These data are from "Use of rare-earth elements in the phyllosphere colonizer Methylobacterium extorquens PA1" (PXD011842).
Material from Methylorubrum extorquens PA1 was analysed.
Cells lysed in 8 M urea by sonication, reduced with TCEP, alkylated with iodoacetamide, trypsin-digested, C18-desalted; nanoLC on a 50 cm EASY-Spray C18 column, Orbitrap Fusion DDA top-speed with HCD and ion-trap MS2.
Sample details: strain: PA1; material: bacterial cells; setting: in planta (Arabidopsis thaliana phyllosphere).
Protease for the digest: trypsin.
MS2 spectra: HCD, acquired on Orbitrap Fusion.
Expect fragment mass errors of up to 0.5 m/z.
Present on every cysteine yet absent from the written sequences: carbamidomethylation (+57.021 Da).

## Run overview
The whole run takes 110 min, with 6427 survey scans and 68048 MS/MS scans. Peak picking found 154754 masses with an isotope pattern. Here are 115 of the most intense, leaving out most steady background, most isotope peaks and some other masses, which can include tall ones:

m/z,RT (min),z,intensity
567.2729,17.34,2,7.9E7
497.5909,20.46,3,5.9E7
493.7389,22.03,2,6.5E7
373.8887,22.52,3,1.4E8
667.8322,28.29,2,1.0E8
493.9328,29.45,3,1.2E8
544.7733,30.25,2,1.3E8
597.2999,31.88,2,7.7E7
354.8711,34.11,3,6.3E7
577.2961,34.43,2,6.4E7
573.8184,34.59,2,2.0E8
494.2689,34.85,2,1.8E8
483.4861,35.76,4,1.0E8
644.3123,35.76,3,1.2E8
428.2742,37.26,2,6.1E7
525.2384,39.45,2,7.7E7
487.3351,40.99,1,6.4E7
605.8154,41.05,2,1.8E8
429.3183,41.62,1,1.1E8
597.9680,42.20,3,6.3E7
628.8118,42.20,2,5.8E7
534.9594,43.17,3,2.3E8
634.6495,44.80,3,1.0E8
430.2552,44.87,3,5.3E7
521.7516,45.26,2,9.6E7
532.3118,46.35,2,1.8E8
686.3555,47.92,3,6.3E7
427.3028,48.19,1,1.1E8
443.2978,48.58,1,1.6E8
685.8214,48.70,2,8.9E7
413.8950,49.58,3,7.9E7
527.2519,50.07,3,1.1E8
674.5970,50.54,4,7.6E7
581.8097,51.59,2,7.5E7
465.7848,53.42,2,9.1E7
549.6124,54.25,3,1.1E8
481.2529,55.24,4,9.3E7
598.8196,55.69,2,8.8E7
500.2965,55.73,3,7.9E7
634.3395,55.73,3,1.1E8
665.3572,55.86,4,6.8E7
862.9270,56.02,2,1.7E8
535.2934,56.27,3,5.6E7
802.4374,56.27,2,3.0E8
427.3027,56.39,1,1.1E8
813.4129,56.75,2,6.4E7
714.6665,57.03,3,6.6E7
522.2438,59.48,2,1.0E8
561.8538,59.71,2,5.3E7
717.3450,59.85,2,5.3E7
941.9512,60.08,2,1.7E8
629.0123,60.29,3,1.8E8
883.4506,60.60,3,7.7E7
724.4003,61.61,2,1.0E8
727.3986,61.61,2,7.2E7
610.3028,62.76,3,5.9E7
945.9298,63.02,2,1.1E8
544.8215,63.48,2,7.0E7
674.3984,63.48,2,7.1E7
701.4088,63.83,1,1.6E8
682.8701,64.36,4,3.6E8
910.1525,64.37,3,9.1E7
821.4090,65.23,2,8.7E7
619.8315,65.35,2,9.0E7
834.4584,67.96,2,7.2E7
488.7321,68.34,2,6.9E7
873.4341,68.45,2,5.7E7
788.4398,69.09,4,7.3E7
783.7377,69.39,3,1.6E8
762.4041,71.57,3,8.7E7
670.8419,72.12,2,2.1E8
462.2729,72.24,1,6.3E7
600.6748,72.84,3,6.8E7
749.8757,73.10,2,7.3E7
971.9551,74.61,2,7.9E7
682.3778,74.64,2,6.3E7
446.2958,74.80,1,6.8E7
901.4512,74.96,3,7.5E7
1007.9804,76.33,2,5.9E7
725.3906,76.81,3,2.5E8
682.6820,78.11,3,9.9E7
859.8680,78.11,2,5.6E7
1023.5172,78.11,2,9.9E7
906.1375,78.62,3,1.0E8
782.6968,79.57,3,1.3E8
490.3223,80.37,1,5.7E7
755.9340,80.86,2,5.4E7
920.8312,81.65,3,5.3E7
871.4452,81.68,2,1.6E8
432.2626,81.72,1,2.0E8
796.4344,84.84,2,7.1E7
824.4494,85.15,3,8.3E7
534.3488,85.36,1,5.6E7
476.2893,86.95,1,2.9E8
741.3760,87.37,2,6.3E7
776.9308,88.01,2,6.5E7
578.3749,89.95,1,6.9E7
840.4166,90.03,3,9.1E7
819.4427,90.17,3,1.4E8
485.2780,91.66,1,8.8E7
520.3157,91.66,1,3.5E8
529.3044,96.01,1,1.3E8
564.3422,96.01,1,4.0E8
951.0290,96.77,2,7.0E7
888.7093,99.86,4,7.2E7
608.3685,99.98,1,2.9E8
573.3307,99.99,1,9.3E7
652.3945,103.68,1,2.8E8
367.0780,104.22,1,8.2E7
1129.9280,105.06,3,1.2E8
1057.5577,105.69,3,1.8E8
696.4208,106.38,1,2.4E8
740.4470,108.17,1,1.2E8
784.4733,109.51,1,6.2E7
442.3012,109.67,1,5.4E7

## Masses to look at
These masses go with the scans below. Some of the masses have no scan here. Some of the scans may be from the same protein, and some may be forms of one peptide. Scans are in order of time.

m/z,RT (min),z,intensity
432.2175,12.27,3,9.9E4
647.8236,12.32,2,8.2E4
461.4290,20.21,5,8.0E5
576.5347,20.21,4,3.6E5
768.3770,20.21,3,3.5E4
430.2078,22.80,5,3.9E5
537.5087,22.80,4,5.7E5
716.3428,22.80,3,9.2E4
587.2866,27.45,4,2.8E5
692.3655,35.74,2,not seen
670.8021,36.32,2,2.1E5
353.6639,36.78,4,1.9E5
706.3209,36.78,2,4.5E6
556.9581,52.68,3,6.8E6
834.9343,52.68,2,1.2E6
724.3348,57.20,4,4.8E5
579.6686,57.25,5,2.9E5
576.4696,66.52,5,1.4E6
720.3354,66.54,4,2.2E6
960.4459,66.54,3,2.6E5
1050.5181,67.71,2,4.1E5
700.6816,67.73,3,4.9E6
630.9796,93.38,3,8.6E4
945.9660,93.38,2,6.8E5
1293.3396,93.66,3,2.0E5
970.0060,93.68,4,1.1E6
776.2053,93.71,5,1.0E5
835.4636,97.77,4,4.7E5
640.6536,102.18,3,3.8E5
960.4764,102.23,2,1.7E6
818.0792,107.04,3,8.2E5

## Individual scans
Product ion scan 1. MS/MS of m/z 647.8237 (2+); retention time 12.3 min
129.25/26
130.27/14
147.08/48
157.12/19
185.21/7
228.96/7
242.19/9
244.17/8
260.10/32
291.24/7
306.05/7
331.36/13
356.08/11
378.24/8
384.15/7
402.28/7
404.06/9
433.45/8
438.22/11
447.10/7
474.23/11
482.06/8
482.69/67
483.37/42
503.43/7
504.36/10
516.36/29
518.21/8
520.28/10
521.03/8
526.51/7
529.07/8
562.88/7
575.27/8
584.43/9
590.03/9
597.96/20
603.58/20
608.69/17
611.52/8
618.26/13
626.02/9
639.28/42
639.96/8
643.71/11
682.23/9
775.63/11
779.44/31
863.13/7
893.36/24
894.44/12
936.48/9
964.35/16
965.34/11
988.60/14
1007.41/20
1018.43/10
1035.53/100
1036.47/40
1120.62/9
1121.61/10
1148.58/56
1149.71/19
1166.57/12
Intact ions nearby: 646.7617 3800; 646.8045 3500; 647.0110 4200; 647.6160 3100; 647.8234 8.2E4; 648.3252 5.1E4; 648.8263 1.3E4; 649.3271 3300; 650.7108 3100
Ranking: {"RYAESGDNAALK": "firm"}
Fragment matches: a1 129.25, y1 147.08, y2-18 242.19, y2 260.10, y3 331.36, y4-18 384.15, y4 402.28, b9^2 482.69, b4-17 503.43, y5 516.36, b4 520.28, prec-18^2 639.28, y8 775.63, b7 779.44, b8 893.36, b8 isotope 894.44, a9 936.48, b9 964.35, b9 isotope 965.34, b10-17 1018.43, b10 1035.53, b10 isotope 1036.47, y11-18 or a11 1120.62, y11-17 1121.61, b11 1148.58, b11 isotope 1149.71

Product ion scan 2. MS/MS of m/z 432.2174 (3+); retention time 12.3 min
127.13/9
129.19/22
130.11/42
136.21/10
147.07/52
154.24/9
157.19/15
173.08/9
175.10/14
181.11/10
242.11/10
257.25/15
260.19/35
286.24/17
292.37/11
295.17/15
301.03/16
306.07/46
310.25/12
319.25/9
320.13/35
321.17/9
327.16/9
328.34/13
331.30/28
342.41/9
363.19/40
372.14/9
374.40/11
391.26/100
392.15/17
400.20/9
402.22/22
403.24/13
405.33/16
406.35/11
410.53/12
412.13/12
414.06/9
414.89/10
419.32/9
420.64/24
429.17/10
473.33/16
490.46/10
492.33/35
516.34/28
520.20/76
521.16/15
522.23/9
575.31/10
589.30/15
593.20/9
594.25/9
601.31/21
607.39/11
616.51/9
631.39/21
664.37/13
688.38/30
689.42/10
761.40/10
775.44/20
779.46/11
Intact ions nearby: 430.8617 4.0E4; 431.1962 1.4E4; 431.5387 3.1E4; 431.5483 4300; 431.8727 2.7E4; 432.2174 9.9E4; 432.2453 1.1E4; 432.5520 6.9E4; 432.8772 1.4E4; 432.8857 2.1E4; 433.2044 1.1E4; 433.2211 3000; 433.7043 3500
The same neutral mass as scan 1, at another charge and at about the same time. Shared peaks include that scan's b4, y1, y2, y3, y4, y5 and y8.
Ranking: {"RYAESGDNAALK": "firm"}
Fragment matches: y1-17 130.11, Y immonium 136.21, y1 147.07, y2 260.19, b2 320.13, y3 331.30, a3 363.19, b3 391.26, b3 isotope 392.15, y4 402.22, y5 516.34, b4 520.20, b4 isotope 521.16, b5-18 589.30, b5 607.39, y6 631.39, b6 664.37, y7 688.38, y7 isotope 689.42, y8 775.44

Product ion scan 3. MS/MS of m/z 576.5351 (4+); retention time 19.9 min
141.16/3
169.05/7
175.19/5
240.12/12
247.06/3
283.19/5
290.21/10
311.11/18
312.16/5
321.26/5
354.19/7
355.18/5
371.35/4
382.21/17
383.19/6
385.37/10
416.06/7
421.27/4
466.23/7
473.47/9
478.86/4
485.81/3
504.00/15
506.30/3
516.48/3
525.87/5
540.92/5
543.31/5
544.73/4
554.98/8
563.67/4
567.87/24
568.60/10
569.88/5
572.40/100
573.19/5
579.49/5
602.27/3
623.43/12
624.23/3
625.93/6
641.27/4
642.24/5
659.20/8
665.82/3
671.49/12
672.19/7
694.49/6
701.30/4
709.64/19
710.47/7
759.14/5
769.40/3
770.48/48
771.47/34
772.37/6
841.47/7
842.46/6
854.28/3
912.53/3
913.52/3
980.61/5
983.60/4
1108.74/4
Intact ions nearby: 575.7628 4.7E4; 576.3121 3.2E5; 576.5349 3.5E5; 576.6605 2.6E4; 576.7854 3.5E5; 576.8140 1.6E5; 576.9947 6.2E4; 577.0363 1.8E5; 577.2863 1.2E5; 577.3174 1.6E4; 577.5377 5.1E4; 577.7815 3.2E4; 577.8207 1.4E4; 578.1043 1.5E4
Ranking: {"QYHDDQVTAHKNATDLYKR": "firm"}
Fragment matches: y1 175.19, y4^2 290.21, b6-18^2 385.37, y3 466.23, y12^3 473.47, b13^3 504.00, y9^2 554.98, prec-18^4 572.40, y4 579.49, y10^2 623.43, b5-18 641.27, b5-17 642.24, b5 or y11^2 659.20, y17^3 671.49, y5 694.49, y12^2 709.64, y8 980.61, y9 1108.74

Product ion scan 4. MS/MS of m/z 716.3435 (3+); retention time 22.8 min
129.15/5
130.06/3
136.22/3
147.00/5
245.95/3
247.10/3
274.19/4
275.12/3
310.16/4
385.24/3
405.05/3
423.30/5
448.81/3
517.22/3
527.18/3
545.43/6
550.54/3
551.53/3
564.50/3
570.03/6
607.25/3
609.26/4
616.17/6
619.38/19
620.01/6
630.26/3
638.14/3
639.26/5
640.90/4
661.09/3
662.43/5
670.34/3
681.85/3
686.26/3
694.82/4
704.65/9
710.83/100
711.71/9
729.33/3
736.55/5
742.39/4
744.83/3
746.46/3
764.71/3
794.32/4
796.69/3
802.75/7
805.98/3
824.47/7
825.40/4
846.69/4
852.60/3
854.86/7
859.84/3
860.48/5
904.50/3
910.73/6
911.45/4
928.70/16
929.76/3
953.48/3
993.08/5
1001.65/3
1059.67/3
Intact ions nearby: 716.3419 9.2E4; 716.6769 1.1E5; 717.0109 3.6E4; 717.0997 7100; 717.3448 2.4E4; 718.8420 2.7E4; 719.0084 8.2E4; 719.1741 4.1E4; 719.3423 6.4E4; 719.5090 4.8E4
Relative to scan 3, this peptide measures about 156.10 Da lighter. Moved by the same mass, divided by the ion's charge: that scan's y3 to 310.16 (y2 here), y4 to 423.30 (y3 here), y8 to 824.47 (y7 here), y10^2 to 545.43 (y9^2 here), y17^3 to 619.38 (y16^3 here).
Ranking: {"QYHDDQVTAHKNATDLYK": "firm"}
Fragment matches: Y immonium 136.22, b2-18 274.19, y2 310.16, y3 423.30, y9^2 545.43, y16^3 619.38, y5 639.26, y7 824.47, y7 isotope 825.40, y16^2 928.70

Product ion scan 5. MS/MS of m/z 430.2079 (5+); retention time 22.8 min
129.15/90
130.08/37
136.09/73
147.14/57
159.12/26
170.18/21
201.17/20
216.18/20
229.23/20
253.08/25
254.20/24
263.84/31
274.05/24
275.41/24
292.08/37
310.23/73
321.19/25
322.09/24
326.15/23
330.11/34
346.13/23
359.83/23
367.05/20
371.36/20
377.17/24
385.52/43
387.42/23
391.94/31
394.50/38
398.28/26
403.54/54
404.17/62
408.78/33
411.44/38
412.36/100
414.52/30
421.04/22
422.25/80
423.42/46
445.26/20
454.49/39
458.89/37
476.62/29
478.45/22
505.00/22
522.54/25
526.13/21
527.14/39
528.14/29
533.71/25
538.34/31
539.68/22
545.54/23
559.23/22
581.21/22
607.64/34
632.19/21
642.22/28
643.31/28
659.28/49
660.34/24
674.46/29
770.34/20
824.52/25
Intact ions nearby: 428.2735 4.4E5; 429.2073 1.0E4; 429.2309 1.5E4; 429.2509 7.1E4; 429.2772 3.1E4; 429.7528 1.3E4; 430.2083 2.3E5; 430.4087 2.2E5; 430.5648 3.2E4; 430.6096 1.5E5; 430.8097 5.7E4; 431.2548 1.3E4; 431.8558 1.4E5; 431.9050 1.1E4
Same neutral mass as scan 4, at another charge and at about the same time. The peaks in common include that scan's y2, y7 and y9^2.
Ranking: {"QYHDDQVTAHKNATDLYK": "firm"}
Fragment matches: y1-18 129.15, Y immonium 136.09, y1 147.14, b2 292.08, y2 310.23, b5^2 330.11, y12^3 454.49, y4 538.34, y9^2 545.54, b5-17 642.22, b5 659.28, b5 isotope 660.34, b6-17 770.34, y7 824.52

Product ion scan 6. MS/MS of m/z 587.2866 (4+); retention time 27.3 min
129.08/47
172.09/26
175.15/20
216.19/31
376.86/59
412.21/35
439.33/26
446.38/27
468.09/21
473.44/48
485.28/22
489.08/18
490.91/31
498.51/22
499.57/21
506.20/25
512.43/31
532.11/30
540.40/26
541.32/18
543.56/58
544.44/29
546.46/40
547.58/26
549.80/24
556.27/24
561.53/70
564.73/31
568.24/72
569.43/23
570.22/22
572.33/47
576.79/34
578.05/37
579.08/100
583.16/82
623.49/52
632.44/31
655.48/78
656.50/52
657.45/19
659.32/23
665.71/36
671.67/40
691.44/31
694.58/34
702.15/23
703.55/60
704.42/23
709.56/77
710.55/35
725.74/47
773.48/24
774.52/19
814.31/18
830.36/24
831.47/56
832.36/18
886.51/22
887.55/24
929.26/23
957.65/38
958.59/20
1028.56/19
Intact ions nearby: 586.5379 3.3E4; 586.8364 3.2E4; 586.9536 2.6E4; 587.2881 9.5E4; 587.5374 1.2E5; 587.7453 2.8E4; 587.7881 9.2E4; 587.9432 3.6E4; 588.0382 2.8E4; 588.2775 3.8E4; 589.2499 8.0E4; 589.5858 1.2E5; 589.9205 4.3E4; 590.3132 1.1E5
Relative to scan 3, the neutral mass is about 43.01 Da heavier. The peaks in common include that scan's y1, y5, y10^2, y12^2, y12^3 and y17^3.
Ranking: {"(+43.01)-QYHDDQVTAHKNATDLYKR": "fair"}
Fragment matches: b1 172.09, y1 175.15, y12^3 473.44, y8^2 490.91, prec-18^4 583.16, y10^2 623.49, y11^2 659.32, y17^3 671.67, y5 694.58, b5 702.15, y12^2 709.56, b6 830.36, b7 or y16-18^2 929.26

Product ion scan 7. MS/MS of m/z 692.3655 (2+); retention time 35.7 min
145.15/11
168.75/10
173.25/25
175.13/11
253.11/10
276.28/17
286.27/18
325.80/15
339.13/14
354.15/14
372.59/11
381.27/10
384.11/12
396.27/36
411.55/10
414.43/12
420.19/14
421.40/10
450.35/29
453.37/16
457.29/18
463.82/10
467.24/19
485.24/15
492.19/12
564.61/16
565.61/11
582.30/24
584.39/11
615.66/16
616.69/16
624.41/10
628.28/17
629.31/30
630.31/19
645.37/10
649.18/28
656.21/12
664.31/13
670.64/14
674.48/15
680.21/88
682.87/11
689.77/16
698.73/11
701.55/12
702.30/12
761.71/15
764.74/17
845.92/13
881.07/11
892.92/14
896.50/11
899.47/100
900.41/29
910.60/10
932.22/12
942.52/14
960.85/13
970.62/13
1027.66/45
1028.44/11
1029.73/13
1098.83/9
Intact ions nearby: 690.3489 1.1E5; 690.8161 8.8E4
Ranking: {"TALAGAPTAPAADTR": "firm"}
Fragment matches: a2 145.15, b2 173.25, y1 175.13, y2 276.28, b3 286.27, b4-18 339.13, b5-18 396.27, b5 414.43, y9^2 450.35, a6 457.29, b6-18 467.24, b6 485.24, b7 582.30, y7 701.55, y9 899.47, y9 isotope 900.41, y10 970.62, y11 1027.66

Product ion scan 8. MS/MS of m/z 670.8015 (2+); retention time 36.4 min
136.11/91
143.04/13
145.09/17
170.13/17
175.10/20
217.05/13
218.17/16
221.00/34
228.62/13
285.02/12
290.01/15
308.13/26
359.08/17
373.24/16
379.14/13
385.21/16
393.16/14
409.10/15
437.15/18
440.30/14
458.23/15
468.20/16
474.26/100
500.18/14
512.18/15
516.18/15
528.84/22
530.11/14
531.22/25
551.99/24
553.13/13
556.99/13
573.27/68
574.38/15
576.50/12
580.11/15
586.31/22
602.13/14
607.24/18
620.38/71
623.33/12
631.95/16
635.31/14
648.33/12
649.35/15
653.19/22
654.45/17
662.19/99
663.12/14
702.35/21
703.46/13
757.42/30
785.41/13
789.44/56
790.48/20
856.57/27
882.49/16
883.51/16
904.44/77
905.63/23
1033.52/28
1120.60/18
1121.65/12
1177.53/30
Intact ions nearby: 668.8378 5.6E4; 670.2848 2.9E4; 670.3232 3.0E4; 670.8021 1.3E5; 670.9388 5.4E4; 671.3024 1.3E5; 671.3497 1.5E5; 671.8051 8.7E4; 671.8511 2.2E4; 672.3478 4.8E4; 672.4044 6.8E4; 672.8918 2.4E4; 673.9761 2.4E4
Ranking: {"YGSEDSEVALDR": "firm"}
Fragment matches: y1 175.10, b2 221.00, b3-18 or y2 290.01, b3 308.13, y3-18 385.21, a4 409.10, b4 437.15, y4 474.26, y5 573.27, y5 isotope 574.38, prec-18^2 662.19, y6 702.35, y7 789.44, y7 isotope 790.48, y8 904.44, y8 isotope 905.63, y9 1033.52, y10 1120.60, y10 isotope 1121.65, y11 1177.53

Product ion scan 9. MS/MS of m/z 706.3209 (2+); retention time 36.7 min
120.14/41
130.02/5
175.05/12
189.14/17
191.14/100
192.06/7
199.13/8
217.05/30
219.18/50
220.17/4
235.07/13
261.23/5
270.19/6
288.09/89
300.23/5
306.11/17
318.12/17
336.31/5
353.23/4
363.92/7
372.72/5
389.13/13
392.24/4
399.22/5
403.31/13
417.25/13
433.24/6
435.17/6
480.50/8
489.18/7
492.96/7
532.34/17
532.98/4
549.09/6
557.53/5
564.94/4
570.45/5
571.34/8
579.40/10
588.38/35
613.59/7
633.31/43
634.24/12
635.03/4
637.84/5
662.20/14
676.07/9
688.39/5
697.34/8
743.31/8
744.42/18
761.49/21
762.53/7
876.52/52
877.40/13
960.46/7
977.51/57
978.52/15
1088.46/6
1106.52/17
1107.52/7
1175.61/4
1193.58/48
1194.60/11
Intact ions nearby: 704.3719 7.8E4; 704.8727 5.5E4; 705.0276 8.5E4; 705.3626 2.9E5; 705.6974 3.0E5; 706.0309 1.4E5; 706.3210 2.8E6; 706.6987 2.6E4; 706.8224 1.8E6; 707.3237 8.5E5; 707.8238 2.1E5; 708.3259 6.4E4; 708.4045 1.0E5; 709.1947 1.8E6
Ranking: {"AFSETDQTEDLR": "firm"}
Fragment matches: F immonium 120.14, y1 175.05, a2 191.14, b2 219.18, y2-18 270.19, y2 or b3-18 288.09, b3 306.11, y3 403.31, b4-18 417.25, b4 435.17, y4 532.34, y10-18^2 588.38, y5 633.31, y5 isotope 634.24, prec-18^2 697.34, y6-17 744.42, y6 761.49, y6 isotope 762.53, y7 876.52, y7 isotope 877.40, y8-17 960.46, y8 977.51, y8 isotope 978.52, y9-18 1088.46, y9 1106.52, y10-18 1175.61, y10 1193.58, y10 isotope 1194.60

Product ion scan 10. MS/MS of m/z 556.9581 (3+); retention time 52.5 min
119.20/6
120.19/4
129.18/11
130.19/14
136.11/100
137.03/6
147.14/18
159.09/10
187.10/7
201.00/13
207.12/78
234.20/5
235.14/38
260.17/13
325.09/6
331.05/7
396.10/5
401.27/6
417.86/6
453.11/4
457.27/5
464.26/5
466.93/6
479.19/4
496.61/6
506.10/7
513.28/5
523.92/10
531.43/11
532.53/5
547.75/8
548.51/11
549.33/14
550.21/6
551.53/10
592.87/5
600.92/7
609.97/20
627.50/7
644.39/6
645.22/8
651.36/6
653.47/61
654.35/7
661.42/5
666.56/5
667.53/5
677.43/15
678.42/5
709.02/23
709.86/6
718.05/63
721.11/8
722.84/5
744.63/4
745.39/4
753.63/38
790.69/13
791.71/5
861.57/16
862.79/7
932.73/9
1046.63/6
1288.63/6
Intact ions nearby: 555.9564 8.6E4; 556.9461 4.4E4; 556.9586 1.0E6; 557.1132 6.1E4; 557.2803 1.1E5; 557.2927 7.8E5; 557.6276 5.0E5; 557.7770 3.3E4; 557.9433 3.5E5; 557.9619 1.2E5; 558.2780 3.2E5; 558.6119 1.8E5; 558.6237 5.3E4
Ranking: {"YAESGDNAALKAFAIK": "firm"}
Fragment matches: y1-18 129.18, y1-17 130.19, Y immonium 136.11, y1 147.14, a2 207.12, b2 235.14, y2 260.17, y9^2 466.93, y10^2 523.92, y5-18 531.43, y5-18 isotope 532.53, y5 549.33, y5 isotope 550.21, y12-18^2 600.92, y12^2 609.97, y13-18^2 644.39, y13^2 653.47, y6 677.43, y6 isotope 678.42, y14-18^2 709.02, y14^2 718.05, y15^2 753.63, y7 790.69, y7 isotope 791.71, y8 861.57, y9 932.73, y10 1046.63

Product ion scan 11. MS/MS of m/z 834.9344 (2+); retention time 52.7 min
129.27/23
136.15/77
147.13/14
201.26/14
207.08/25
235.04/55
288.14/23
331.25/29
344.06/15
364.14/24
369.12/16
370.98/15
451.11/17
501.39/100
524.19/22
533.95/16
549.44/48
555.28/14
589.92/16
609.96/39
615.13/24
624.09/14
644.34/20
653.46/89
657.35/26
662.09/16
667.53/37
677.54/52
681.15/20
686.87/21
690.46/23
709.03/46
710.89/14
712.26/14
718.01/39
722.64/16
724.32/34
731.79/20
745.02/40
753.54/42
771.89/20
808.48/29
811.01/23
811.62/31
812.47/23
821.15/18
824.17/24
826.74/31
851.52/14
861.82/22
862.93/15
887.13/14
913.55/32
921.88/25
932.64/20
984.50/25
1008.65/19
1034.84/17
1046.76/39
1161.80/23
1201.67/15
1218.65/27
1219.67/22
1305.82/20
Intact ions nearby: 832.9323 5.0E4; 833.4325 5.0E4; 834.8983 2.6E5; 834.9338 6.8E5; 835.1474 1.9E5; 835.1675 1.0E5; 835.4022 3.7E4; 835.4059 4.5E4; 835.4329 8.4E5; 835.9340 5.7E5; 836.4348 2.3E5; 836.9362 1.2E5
Same neutral mass as scan 10, at another charge and at about the same time. Shared peaks include that scan's y8, y9, y10, y10^2, y12^2, y13^2, y14^2 and y15^2.
Ranking: {"YAESGDNAALKAFAIK": "firm"}
Fragment matches: y1-18 129.27, y1 147.13, a2 207.08, b2 235.04, y3 331.25, b3 364.14, b4 451.11, y10^2 524.19, y5 549.44, y12^2 609.96, y13^2 653.46, y6 677.54, y14^2 718.01, y15^2 753.54, b8 808.48, y8 861.82, y8 isotope 862.93, y9 932.64, y10 1046.76, y11 1161.80, y12-17 1201.67, y12 1218.65, y12 isotope 1219.67, y13 1305.82

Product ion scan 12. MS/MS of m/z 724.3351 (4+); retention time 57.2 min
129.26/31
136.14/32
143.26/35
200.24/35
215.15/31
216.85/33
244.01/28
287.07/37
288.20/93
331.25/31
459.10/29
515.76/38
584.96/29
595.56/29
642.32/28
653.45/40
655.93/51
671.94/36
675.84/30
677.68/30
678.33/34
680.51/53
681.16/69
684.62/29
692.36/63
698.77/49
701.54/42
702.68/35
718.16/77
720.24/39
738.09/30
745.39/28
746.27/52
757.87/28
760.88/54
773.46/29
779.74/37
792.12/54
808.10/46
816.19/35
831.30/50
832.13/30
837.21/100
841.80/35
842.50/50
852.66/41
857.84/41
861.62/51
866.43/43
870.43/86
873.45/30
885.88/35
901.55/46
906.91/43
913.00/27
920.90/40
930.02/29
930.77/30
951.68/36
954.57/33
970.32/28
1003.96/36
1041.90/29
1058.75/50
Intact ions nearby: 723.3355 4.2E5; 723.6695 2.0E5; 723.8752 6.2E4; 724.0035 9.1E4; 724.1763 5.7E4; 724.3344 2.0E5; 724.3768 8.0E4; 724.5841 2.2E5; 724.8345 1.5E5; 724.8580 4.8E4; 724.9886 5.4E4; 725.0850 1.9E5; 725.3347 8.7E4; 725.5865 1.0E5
Ranking: {"SAQVSEGHDM(+15.99)DHYAADAAAVAQHLDLR": "firm"}
Fragment matches: Y immonium 136.14, y2 288.20, b7-17 642.32, y5 653.45, b12^2 655.93, y13^2 675.84, prec-18^4 720.24, y20^3 746.27, y7 852.66, y16^2 861.62, b17^2 901.55, y25^3 913.00, y8 951.68

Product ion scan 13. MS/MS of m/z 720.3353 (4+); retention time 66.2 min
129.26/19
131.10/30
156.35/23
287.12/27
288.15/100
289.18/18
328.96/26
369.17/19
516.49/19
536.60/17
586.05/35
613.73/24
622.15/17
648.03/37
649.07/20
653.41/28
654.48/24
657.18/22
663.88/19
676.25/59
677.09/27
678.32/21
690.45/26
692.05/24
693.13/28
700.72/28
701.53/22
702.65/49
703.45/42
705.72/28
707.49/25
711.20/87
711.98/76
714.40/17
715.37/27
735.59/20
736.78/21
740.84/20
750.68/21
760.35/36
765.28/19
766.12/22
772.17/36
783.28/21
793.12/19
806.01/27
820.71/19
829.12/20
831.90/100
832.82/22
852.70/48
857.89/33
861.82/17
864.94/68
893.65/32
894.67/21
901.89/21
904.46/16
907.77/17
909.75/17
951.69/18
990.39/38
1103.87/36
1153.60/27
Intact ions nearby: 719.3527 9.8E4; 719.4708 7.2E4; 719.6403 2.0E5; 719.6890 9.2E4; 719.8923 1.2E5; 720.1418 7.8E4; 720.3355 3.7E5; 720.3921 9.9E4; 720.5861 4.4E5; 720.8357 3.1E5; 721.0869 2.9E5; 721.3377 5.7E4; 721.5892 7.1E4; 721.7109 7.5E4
Against scan 12, the neutral mass is about 16.00 Da lighter. Shared peaks include that scan's y2, y5, y7, y8, y13^2 and y16^2. Shifted by that mass, divided by the ion's charge: that scan's b12^2 to 648.03, b17^2 to 893.65, y20^3 to 740.84, y25^3 to 907.77.
Ranking: {"SAQVSEGHDMDHYAADAAAVAQHLDLR": "firm"}
Fragment matches: a2 131.10, b3 287.12, y2 288.15, b4-17 369.17, y4 516.49, b12^2 648.03, y5 653.41, y13^2 676.25, y14^2 711.20, y20^3 740.84, b14^2 765.28, y15^2 793.12, y23^3 831.90, y7 852.70, b16^2 857.89, y16^2 861.82, y24^3 864.94, b17^2 893.65, y25^3 907.77, y8 951.69

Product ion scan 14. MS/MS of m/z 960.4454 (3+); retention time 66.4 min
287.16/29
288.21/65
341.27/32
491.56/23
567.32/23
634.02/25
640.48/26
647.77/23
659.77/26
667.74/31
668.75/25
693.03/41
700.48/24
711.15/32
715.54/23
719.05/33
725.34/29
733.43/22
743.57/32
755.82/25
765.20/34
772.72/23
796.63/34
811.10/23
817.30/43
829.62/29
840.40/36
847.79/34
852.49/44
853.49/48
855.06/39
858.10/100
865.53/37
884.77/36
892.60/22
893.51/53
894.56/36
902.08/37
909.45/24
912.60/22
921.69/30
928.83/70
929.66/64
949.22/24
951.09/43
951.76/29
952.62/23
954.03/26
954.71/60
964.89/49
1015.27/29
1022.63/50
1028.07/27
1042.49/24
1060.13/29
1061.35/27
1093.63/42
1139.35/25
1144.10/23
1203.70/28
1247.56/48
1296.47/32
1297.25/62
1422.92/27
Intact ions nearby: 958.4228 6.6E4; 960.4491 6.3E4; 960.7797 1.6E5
Ranking: {"SAQVSEGHDMDHYAADAAAVAQHLDLR with an M+1 precursor": "good", "SAQVSEGHDMDHYAADAAAVAEHLDLR": "speculative"}
The evidence is split between these peptides.
Fragment matches under the best match: b3 287.16, y2 288.21, y12^2 640.48, b12^2 647.77, y14^2 711.15, b14-18^2 755.82, b14^2 765.20, y7 852.49, b16^2 858.10, b17^2 893.51, b18^2 928.83, b19^2 964.89, y9 1022.63, b10 1042.49, y10 1093.63, y22^2 1203.70, y23^2 1247.56, b25^2 or y24^2 1296.47

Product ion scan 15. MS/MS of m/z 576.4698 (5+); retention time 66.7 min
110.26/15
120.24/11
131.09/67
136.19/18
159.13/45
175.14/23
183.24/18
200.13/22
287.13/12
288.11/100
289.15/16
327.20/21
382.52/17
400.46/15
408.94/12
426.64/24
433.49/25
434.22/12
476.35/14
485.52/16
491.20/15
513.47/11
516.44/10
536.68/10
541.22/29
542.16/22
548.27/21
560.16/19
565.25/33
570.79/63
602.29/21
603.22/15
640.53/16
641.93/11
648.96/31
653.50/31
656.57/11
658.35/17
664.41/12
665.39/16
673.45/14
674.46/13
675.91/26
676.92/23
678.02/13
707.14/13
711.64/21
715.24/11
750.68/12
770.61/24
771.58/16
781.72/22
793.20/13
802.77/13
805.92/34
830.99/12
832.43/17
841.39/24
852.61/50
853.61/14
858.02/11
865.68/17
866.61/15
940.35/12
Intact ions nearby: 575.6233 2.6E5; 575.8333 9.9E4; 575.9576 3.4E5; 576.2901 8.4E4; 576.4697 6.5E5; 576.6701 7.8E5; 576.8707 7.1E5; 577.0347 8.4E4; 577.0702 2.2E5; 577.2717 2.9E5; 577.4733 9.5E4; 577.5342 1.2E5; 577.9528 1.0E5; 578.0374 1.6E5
The same neutral mass as scan 13, in a different charge state. Shared peaks include that scan's b16^2, y2, y4, y5, y7, y13^2, y14^2 and y15^2.
Ranking: {"SAQVSEGHDMDHYAADAAAVAQHLDLR": "firm"}
Fragment matches: H immonium 110.26, a2 131.09, Y immonium 136.19, b2 159.13, y1 175.14, b3 287.13, y2 288.11, y4 516.44, b6 602.29, y12^2 640.53, y5 653.50, y13^2 675.91, y14^2 711.64, y15^2 793.20, y7 852.61, y7 isotope 853.61, b16^2 858.02

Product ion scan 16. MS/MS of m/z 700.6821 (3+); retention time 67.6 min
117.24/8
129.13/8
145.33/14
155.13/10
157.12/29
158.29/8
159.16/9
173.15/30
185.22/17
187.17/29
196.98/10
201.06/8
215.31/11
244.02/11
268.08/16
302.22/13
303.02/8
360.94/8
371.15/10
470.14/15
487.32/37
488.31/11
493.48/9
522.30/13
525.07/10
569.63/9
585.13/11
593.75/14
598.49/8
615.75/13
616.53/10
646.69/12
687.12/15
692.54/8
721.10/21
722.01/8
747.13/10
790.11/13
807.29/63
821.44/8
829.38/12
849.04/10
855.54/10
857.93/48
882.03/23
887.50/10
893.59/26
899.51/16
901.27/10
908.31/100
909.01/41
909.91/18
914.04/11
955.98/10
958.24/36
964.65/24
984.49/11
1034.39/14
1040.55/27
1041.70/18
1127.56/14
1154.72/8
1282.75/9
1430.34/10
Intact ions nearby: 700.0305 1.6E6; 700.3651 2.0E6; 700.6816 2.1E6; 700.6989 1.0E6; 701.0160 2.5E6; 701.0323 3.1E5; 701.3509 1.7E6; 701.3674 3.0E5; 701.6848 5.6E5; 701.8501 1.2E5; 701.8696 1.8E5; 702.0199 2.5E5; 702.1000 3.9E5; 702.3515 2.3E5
Ranking: {"ATITTGDGTEIFYKDWGPK": "firm"}
Fragment matches: y1-18 129.13, b2-18 155.13, W immonium 159.16, b2 173.15, y4 487.32, y11^2 692.54, y12^2 721.10, y14^2 or b15^2 807.29, y7 893.59, y16^2 908.31, y17^2 964.65, y8 1040.55, y8 isotope 1041.70, y10 1282.75

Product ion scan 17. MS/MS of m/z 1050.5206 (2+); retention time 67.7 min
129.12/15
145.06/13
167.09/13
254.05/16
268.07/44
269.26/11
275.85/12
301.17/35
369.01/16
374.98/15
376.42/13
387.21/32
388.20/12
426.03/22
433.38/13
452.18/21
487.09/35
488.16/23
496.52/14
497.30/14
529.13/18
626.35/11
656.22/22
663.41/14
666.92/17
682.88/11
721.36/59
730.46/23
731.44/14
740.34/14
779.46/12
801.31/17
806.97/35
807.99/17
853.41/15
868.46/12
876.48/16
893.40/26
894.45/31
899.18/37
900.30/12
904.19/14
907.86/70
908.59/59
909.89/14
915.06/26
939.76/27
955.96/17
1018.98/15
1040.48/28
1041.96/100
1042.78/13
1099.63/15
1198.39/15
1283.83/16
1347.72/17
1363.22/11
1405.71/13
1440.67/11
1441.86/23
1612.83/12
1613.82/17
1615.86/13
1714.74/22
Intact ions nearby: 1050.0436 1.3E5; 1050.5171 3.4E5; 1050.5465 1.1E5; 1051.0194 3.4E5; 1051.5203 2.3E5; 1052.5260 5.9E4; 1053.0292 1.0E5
The same neutral mass as scan 16, in a different charge state and at about the same time. Shared peaks include that scan's y4, y7, y8, y12^2 and y16^2.
Ranking: {"ATITTGDGTEIFYKDWGPK": "firm"}
Fragment matches: y1-18 129.12, a2 145.06, b3-18 268.07, y3 301.17, b4 387.21, b4 isotope 388.20, y4 487.09, y12^2 721.36, y6 730.46, y14^2 806.97, y7-17 876.48, y7 893.40, y16^2 907.86, y8 1040.48, prec-18^2 1041.96, y12 1440.67, y14 1612.83, b15 1613.82

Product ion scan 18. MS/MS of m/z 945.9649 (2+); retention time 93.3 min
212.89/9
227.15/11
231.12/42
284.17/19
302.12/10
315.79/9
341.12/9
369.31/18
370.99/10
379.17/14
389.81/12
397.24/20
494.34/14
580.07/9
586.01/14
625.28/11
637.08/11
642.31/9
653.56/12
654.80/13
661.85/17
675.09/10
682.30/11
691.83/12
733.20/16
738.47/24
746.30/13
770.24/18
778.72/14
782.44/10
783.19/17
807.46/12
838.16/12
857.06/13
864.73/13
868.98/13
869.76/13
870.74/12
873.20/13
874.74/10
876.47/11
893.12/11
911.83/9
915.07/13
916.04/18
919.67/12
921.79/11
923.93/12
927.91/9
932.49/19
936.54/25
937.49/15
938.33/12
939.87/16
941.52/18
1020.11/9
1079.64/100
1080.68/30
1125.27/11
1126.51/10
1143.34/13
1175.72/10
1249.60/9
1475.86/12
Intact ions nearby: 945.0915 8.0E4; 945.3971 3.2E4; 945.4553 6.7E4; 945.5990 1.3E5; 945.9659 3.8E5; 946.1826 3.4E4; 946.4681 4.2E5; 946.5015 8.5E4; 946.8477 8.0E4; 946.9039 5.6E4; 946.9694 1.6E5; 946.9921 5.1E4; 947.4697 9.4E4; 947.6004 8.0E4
Ranking: {"TEANPEGLPIEVFDGFR": "firm"}
Fragment matches: b2 231.12, b3-18 284.17, b3 302.12, y3 379.17, y4 494.34, b6-17 625.28, b6 642.31, b7-17 682.30, y13^2 738.47, y9 1079.64, y9 isotope 1080.68, y10-17 1175.72, y11 1249.60, y13 1475.86

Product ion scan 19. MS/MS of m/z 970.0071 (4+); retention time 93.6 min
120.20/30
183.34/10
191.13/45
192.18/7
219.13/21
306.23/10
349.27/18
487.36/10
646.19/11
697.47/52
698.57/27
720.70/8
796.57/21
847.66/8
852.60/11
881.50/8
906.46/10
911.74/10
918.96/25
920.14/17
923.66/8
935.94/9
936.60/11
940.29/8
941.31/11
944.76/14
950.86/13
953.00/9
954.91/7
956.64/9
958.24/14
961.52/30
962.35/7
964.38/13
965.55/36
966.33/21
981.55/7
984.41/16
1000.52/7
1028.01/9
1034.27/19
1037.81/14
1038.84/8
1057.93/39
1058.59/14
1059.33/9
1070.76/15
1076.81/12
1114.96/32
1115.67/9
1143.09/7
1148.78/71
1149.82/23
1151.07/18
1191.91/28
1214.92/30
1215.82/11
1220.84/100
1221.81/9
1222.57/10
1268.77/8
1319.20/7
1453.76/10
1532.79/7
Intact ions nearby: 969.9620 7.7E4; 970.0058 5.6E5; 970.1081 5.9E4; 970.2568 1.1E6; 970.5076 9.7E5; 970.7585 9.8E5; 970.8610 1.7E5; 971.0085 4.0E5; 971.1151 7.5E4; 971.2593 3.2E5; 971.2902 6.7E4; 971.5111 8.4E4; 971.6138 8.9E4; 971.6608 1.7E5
Ranking: {"AFSETDQTEDLRAISVPTLVLHGEDDQIVPIVAAAR": "good"}
Fragment matches: F immonium 120.20, a2 191.13, b2 219.13, b3 306.23, y7^2 349.27, y5 487.36, y7 697.47, y7 isotope 698.57, y8 796.57, y16^2 852.60, prec-18^4 965.55, y10 1037.81, y10 isotope 1038.84, y20^2 1057.93, y31^3 1114.96, y14 1453.76

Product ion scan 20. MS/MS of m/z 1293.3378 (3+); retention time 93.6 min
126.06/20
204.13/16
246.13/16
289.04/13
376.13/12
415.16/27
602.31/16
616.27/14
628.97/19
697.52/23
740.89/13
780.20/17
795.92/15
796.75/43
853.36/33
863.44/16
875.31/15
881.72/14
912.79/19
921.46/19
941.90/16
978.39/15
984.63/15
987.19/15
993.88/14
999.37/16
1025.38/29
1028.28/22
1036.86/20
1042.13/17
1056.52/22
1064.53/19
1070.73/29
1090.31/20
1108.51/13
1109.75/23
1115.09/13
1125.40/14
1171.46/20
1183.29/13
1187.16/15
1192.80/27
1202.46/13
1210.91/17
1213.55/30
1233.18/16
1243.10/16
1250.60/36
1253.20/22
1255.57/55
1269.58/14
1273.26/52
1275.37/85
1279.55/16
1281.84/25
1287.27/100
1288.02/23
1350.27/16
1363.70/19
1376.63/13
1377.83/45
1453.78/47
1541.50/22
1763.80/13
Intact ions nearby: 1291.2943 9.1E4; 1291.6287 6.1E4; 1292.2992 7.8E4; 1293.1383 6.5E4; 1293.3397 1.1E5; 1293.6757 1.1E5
Ranking: {"AFSETDQTEDLRAISVPTLVLHGEDDQIVPIVAAAR with an M+1 precursor": "speculative", "AFSETDQ(+0.98)TEDLRAISVPTLVLHGEDDQIVPIVAAAR": "speculative"}
A deamidated peptide is hard to tell from a heavier isotope of the unmodified one.
Fragment matches under the best match: y2 246.13, y7 697.52, y15^2 795.92, y8 796.75, b8-17 863.44, y24^2 1243.10, y35^3 1269.58, prec-18^3 1287.27, b12-17 1376.63, y14 1453.78, b28^2 1541.50, b16 1763.80

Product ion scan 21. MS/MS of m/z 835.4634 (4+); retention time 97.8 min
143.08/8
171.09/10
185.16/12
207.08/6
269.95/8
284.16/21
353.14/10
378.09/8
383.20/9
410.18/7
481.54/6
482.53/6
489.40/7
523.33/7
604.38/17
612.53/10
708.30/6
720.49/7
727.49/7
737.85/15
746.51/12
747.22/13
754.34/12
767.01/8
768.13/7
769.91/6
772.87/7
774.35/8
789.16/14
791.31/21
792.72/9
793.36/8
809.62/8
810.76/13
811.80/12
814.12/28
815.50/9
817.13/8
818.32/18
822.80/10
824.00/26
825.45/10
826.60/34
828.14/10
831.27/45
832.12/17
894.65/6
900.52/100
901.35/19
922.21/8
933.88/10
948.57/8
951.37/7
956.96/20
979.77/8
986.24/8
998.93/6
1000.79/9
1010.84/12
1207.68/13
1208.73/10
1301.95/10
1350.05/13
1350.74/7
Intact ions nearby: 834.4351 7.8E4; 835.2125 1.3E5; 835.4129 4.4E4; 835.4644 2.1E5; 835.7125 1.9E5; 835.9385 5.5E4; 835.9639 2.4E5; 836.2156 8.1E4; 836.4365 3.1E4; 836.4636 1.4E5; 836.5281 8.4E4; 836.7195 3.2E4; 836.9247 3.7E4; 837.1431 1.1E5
Ranking: {"AVLVSAVPPLMLKTEANPEGLPIEVFDGFRK with an M+1 precursor": "fair"}
Fragment matches: b2 171.09, b3 284.16, b4 383.20, y4-18 489.40, b6-18 523.33, y5-18 or y10^2 604.38, a7 612.53, y20^3 or y13^2 754.34, y24^3 900.52, y26^3 956.96, y10 1207.68, y10 isotope 1208.73, y24^2 or b26-18^2 1350.05

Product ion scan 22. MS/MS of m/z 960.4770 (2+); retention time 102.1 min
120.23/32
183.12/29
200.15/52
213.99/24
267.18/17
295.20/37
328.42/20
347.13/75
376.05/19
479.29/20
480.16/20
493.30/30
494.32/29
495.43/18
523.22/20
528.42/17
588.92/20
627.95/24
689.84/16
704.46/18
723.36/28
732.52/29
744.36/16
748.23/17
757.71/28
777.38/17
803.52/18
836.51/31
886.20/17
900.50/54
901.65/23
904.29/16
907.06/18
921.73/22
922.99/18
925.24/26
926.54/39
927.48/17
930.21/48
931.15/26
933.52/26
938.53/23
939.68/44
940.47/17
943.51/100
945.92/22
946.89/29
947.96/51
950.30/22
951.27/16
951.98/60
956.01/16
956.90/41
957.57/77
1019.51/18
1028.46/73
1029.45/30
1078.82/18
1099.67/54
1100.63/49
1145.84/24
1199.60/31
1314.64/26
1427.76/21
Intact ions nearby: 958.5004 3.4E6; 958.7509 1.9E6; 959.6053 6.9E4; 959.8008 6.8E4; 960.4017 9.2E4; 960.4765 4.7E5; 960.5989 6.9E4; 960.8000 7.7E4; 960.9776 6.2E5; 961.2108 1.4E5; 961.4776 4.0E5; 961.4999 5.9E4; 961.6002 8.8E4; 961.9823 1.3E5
Ranking: {"AQFFLDVAAGPFYGFNR": "firm"}
Fragment matches: F immonium 120.23, b2-17 183.12, b2 200.15, b3 347.13, y8^2 479.29, y4 493.30, b4 494.32, b6-18 704.46, y6 or b7-18 803.52, y7 900.50, y7 isotope 901.65, y16^2 925.24, y8 957.57, y9 1028.46, y9 isotope 1029.45, y10 1099.67, b13 1427.76

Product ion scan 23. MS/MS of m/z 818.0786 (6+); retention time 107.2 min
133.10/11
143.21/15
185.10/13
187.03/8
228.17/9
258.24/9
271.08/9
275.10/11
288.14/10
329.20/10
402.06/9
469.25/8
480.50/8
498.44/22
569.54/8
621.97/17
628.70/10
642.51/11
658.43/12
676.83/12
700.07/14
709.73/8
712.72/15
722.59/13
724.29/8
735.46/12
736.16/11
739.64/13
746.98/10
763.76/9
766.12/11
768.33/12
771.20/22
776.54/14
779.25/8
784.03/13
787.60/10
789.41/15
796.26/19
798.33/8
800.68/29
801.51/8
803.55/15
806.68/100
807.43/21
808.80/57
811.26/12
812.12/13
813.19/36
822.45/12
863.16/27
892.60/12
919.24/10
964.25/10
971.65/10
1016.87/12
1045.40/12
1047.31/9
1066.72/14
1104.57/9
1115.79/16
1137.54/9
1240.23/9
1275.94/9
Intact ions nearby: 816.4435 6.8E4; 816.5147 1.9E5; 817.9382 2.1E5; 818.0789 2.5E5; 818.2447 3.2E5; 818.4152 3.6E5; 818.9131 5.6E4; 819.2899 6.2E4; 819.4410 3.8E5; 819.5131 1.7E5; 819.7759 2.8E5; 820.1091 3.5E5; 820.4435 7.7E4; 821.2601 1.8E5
Ranking: none found

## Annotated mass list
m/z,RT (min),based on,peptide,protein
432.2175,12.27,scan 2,RYAESGDNAALK,DUF305 domain-containing protein (A0A1S1P4R1)
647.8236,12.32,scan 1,RYAESGDNAALK,DUF305 domain-containing protein (A0A1S1P4R1)
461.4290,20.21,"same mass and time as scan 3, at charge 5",QYHDDQVTAHKNATDLYKR,DUF305 domain-containing protein (A0A1S1P4R1)
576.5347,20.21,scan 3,QYHDDQVTAHKNATDLYKR,DUF305 domain-containing protein (A0A1S1P4R1)
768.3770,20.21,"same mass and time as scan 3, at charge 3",QYHDDQVTAHKNATDLYKR,DUF305 domain-containing protein (A0A1S1P4R1)
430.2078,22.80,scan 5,QYHDDQVTAHKNATDLYK,DUF305 domain-containing protein (A0A1S1P4R1)
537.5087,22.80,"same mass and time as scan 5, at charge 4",QYHDDQVTAHKNATDLYK,DUF305 domain-containing protein (A0A1S1P4R1)
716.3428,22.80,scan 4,QYHDDQVTAHKNATDLYK,DUF305 domain-containing protein (A0A1S1P4R1)
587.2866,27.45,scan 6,(+43.01)-QYHDDQVTAHKNATDLYKR (uncertain),"DUF305 domain-containing protein (A0A1S1P4R1), if the peptide is right"
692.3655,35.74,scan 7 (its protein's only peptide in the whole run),TALAGAPTAPAADTR,Helicase C-terminal domain-containing protein (A0A2N9AXD7) (rests on one peptide)
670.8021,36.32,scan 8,YGSEDSEVALDR,mfd
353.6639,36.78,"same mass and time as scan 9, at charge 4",AFSETDQTEDLR,Alpha/beta hydrolase (A0AAX3WBA5)
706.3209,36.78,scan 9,AFSETDQTEDLR,Alpha/beta hydrolase (A0AAX3WBA5)
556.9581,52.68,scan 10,YAESGDNAALKAFAIK,DUF305 domain-containing protein (A0A1S1P4R1)
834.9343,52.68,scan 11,YAESGDNAALKAFAIK,DUF305 domain-containing protein (A0A1S1P4R1)
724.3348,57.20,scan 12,SAQVSEGHDM(+15.99)DHYAADAAAVAQHLDLR,a variant or close relative of Alpha/beta hydrolase (A0AAX3WBA5)
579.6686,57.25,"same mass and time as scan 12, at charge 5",SAQVSEGHDM(+15.99)DHYAADAAAVAQHLDLR,a variant or close relative of Alpha/beta hydrolase (A0AAX3WBA5)
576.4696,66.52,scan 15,SAQVSEGHDMDHYAADAAAVAQHLDLR,a variant or close relative of Alpha/beta hydrolase (A0AAX3WBA5)
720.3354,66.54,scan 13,SAQVSEGHDMDHYAADAAAVAQHLDLR,a variant or close relative of Alpha/beta hydrolase (A0AAX3WBA5)
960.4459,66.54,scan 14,SAQVSEGHDMDHYAADAAAVAQHLDLR with an M+1 precursor,a variant or close relative of Alpha/beta hydrolase (A0AAX3WBA5)
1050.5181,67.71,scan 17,ATITTGDGTEIFYKDWGPK,Alpha/beta hydrolase (A0AAX3WBA5)
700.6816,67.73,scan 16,ATITTGDGTEIFYKDWGPK,Alpha/beta hydrolase (A0AAX3WBA5)
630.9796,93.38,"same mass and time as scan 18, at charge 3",TEANPEGLPIEVFDGFR,Alpha/beta hydrolase (A0AAX3WBA5)
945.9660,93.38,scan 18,TEANPEGLPIEVFDGFR,Alpha/beta hydrolase (A0AAX3WBA5)
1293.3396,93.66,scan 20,AFSETDQTEDLRAISVPTLVLHGEDDQIVPIVAAAR with an M+1 precursor (only a guess),"Alpha/beta hydrolase (A0AAX3WBA5), if the peptide is right"
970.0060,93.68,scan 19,AFSETDQTEDLRAISVPTLVLHGEDDQIVPIVAAAR,Alpha/beta hydrolase (A0AAX3WBA5)
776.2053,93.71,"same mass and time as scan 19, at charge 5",AFSETDQTEDLRAISVPTLVLHGEDDQIVPIVAAAR,Alpha/beta hydrolase (A0AAX3WBA5)
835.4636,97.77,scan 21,AVLVSAVPPLMLKTEANPEGLPIEVFDGFRK with an M+1 precursor (uncertain),"Alpha/beta hydrolase (A0AAX3WBA5), if the peptide is right"
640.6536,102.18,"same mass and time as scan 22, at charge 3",AQFFLDVAAGPFYGFNR,Alpha/beta hydrolase (A0AAX3WBA5)
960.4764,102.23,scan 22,AQFFLDVAAGPFYGFNR,Alpha/beta hydrolase (A0AAX3WBA5)
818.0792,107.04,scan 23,unassigned,-

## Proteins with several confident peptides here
- Scans 1, 2, 3, 4, 5, 10 and 11: 4 peptides of DUF305 domain-containing protein (BK022_13360, A0A1S1P4R1, Methylorubrum extorquens). These scans cover residues 128-162 of its 181 residues. Scan 6 may belong here too.
- Scans 9, 12, 13, 14, 15, 16, 17, 18, 19 and 22: 6 peptides of Alpha/beta hydrolase (KEC54_20455, A0AAX3WBA5, Methylorubrum extorquens) or of its close relatives. Scans 20 and 21 may belong here too.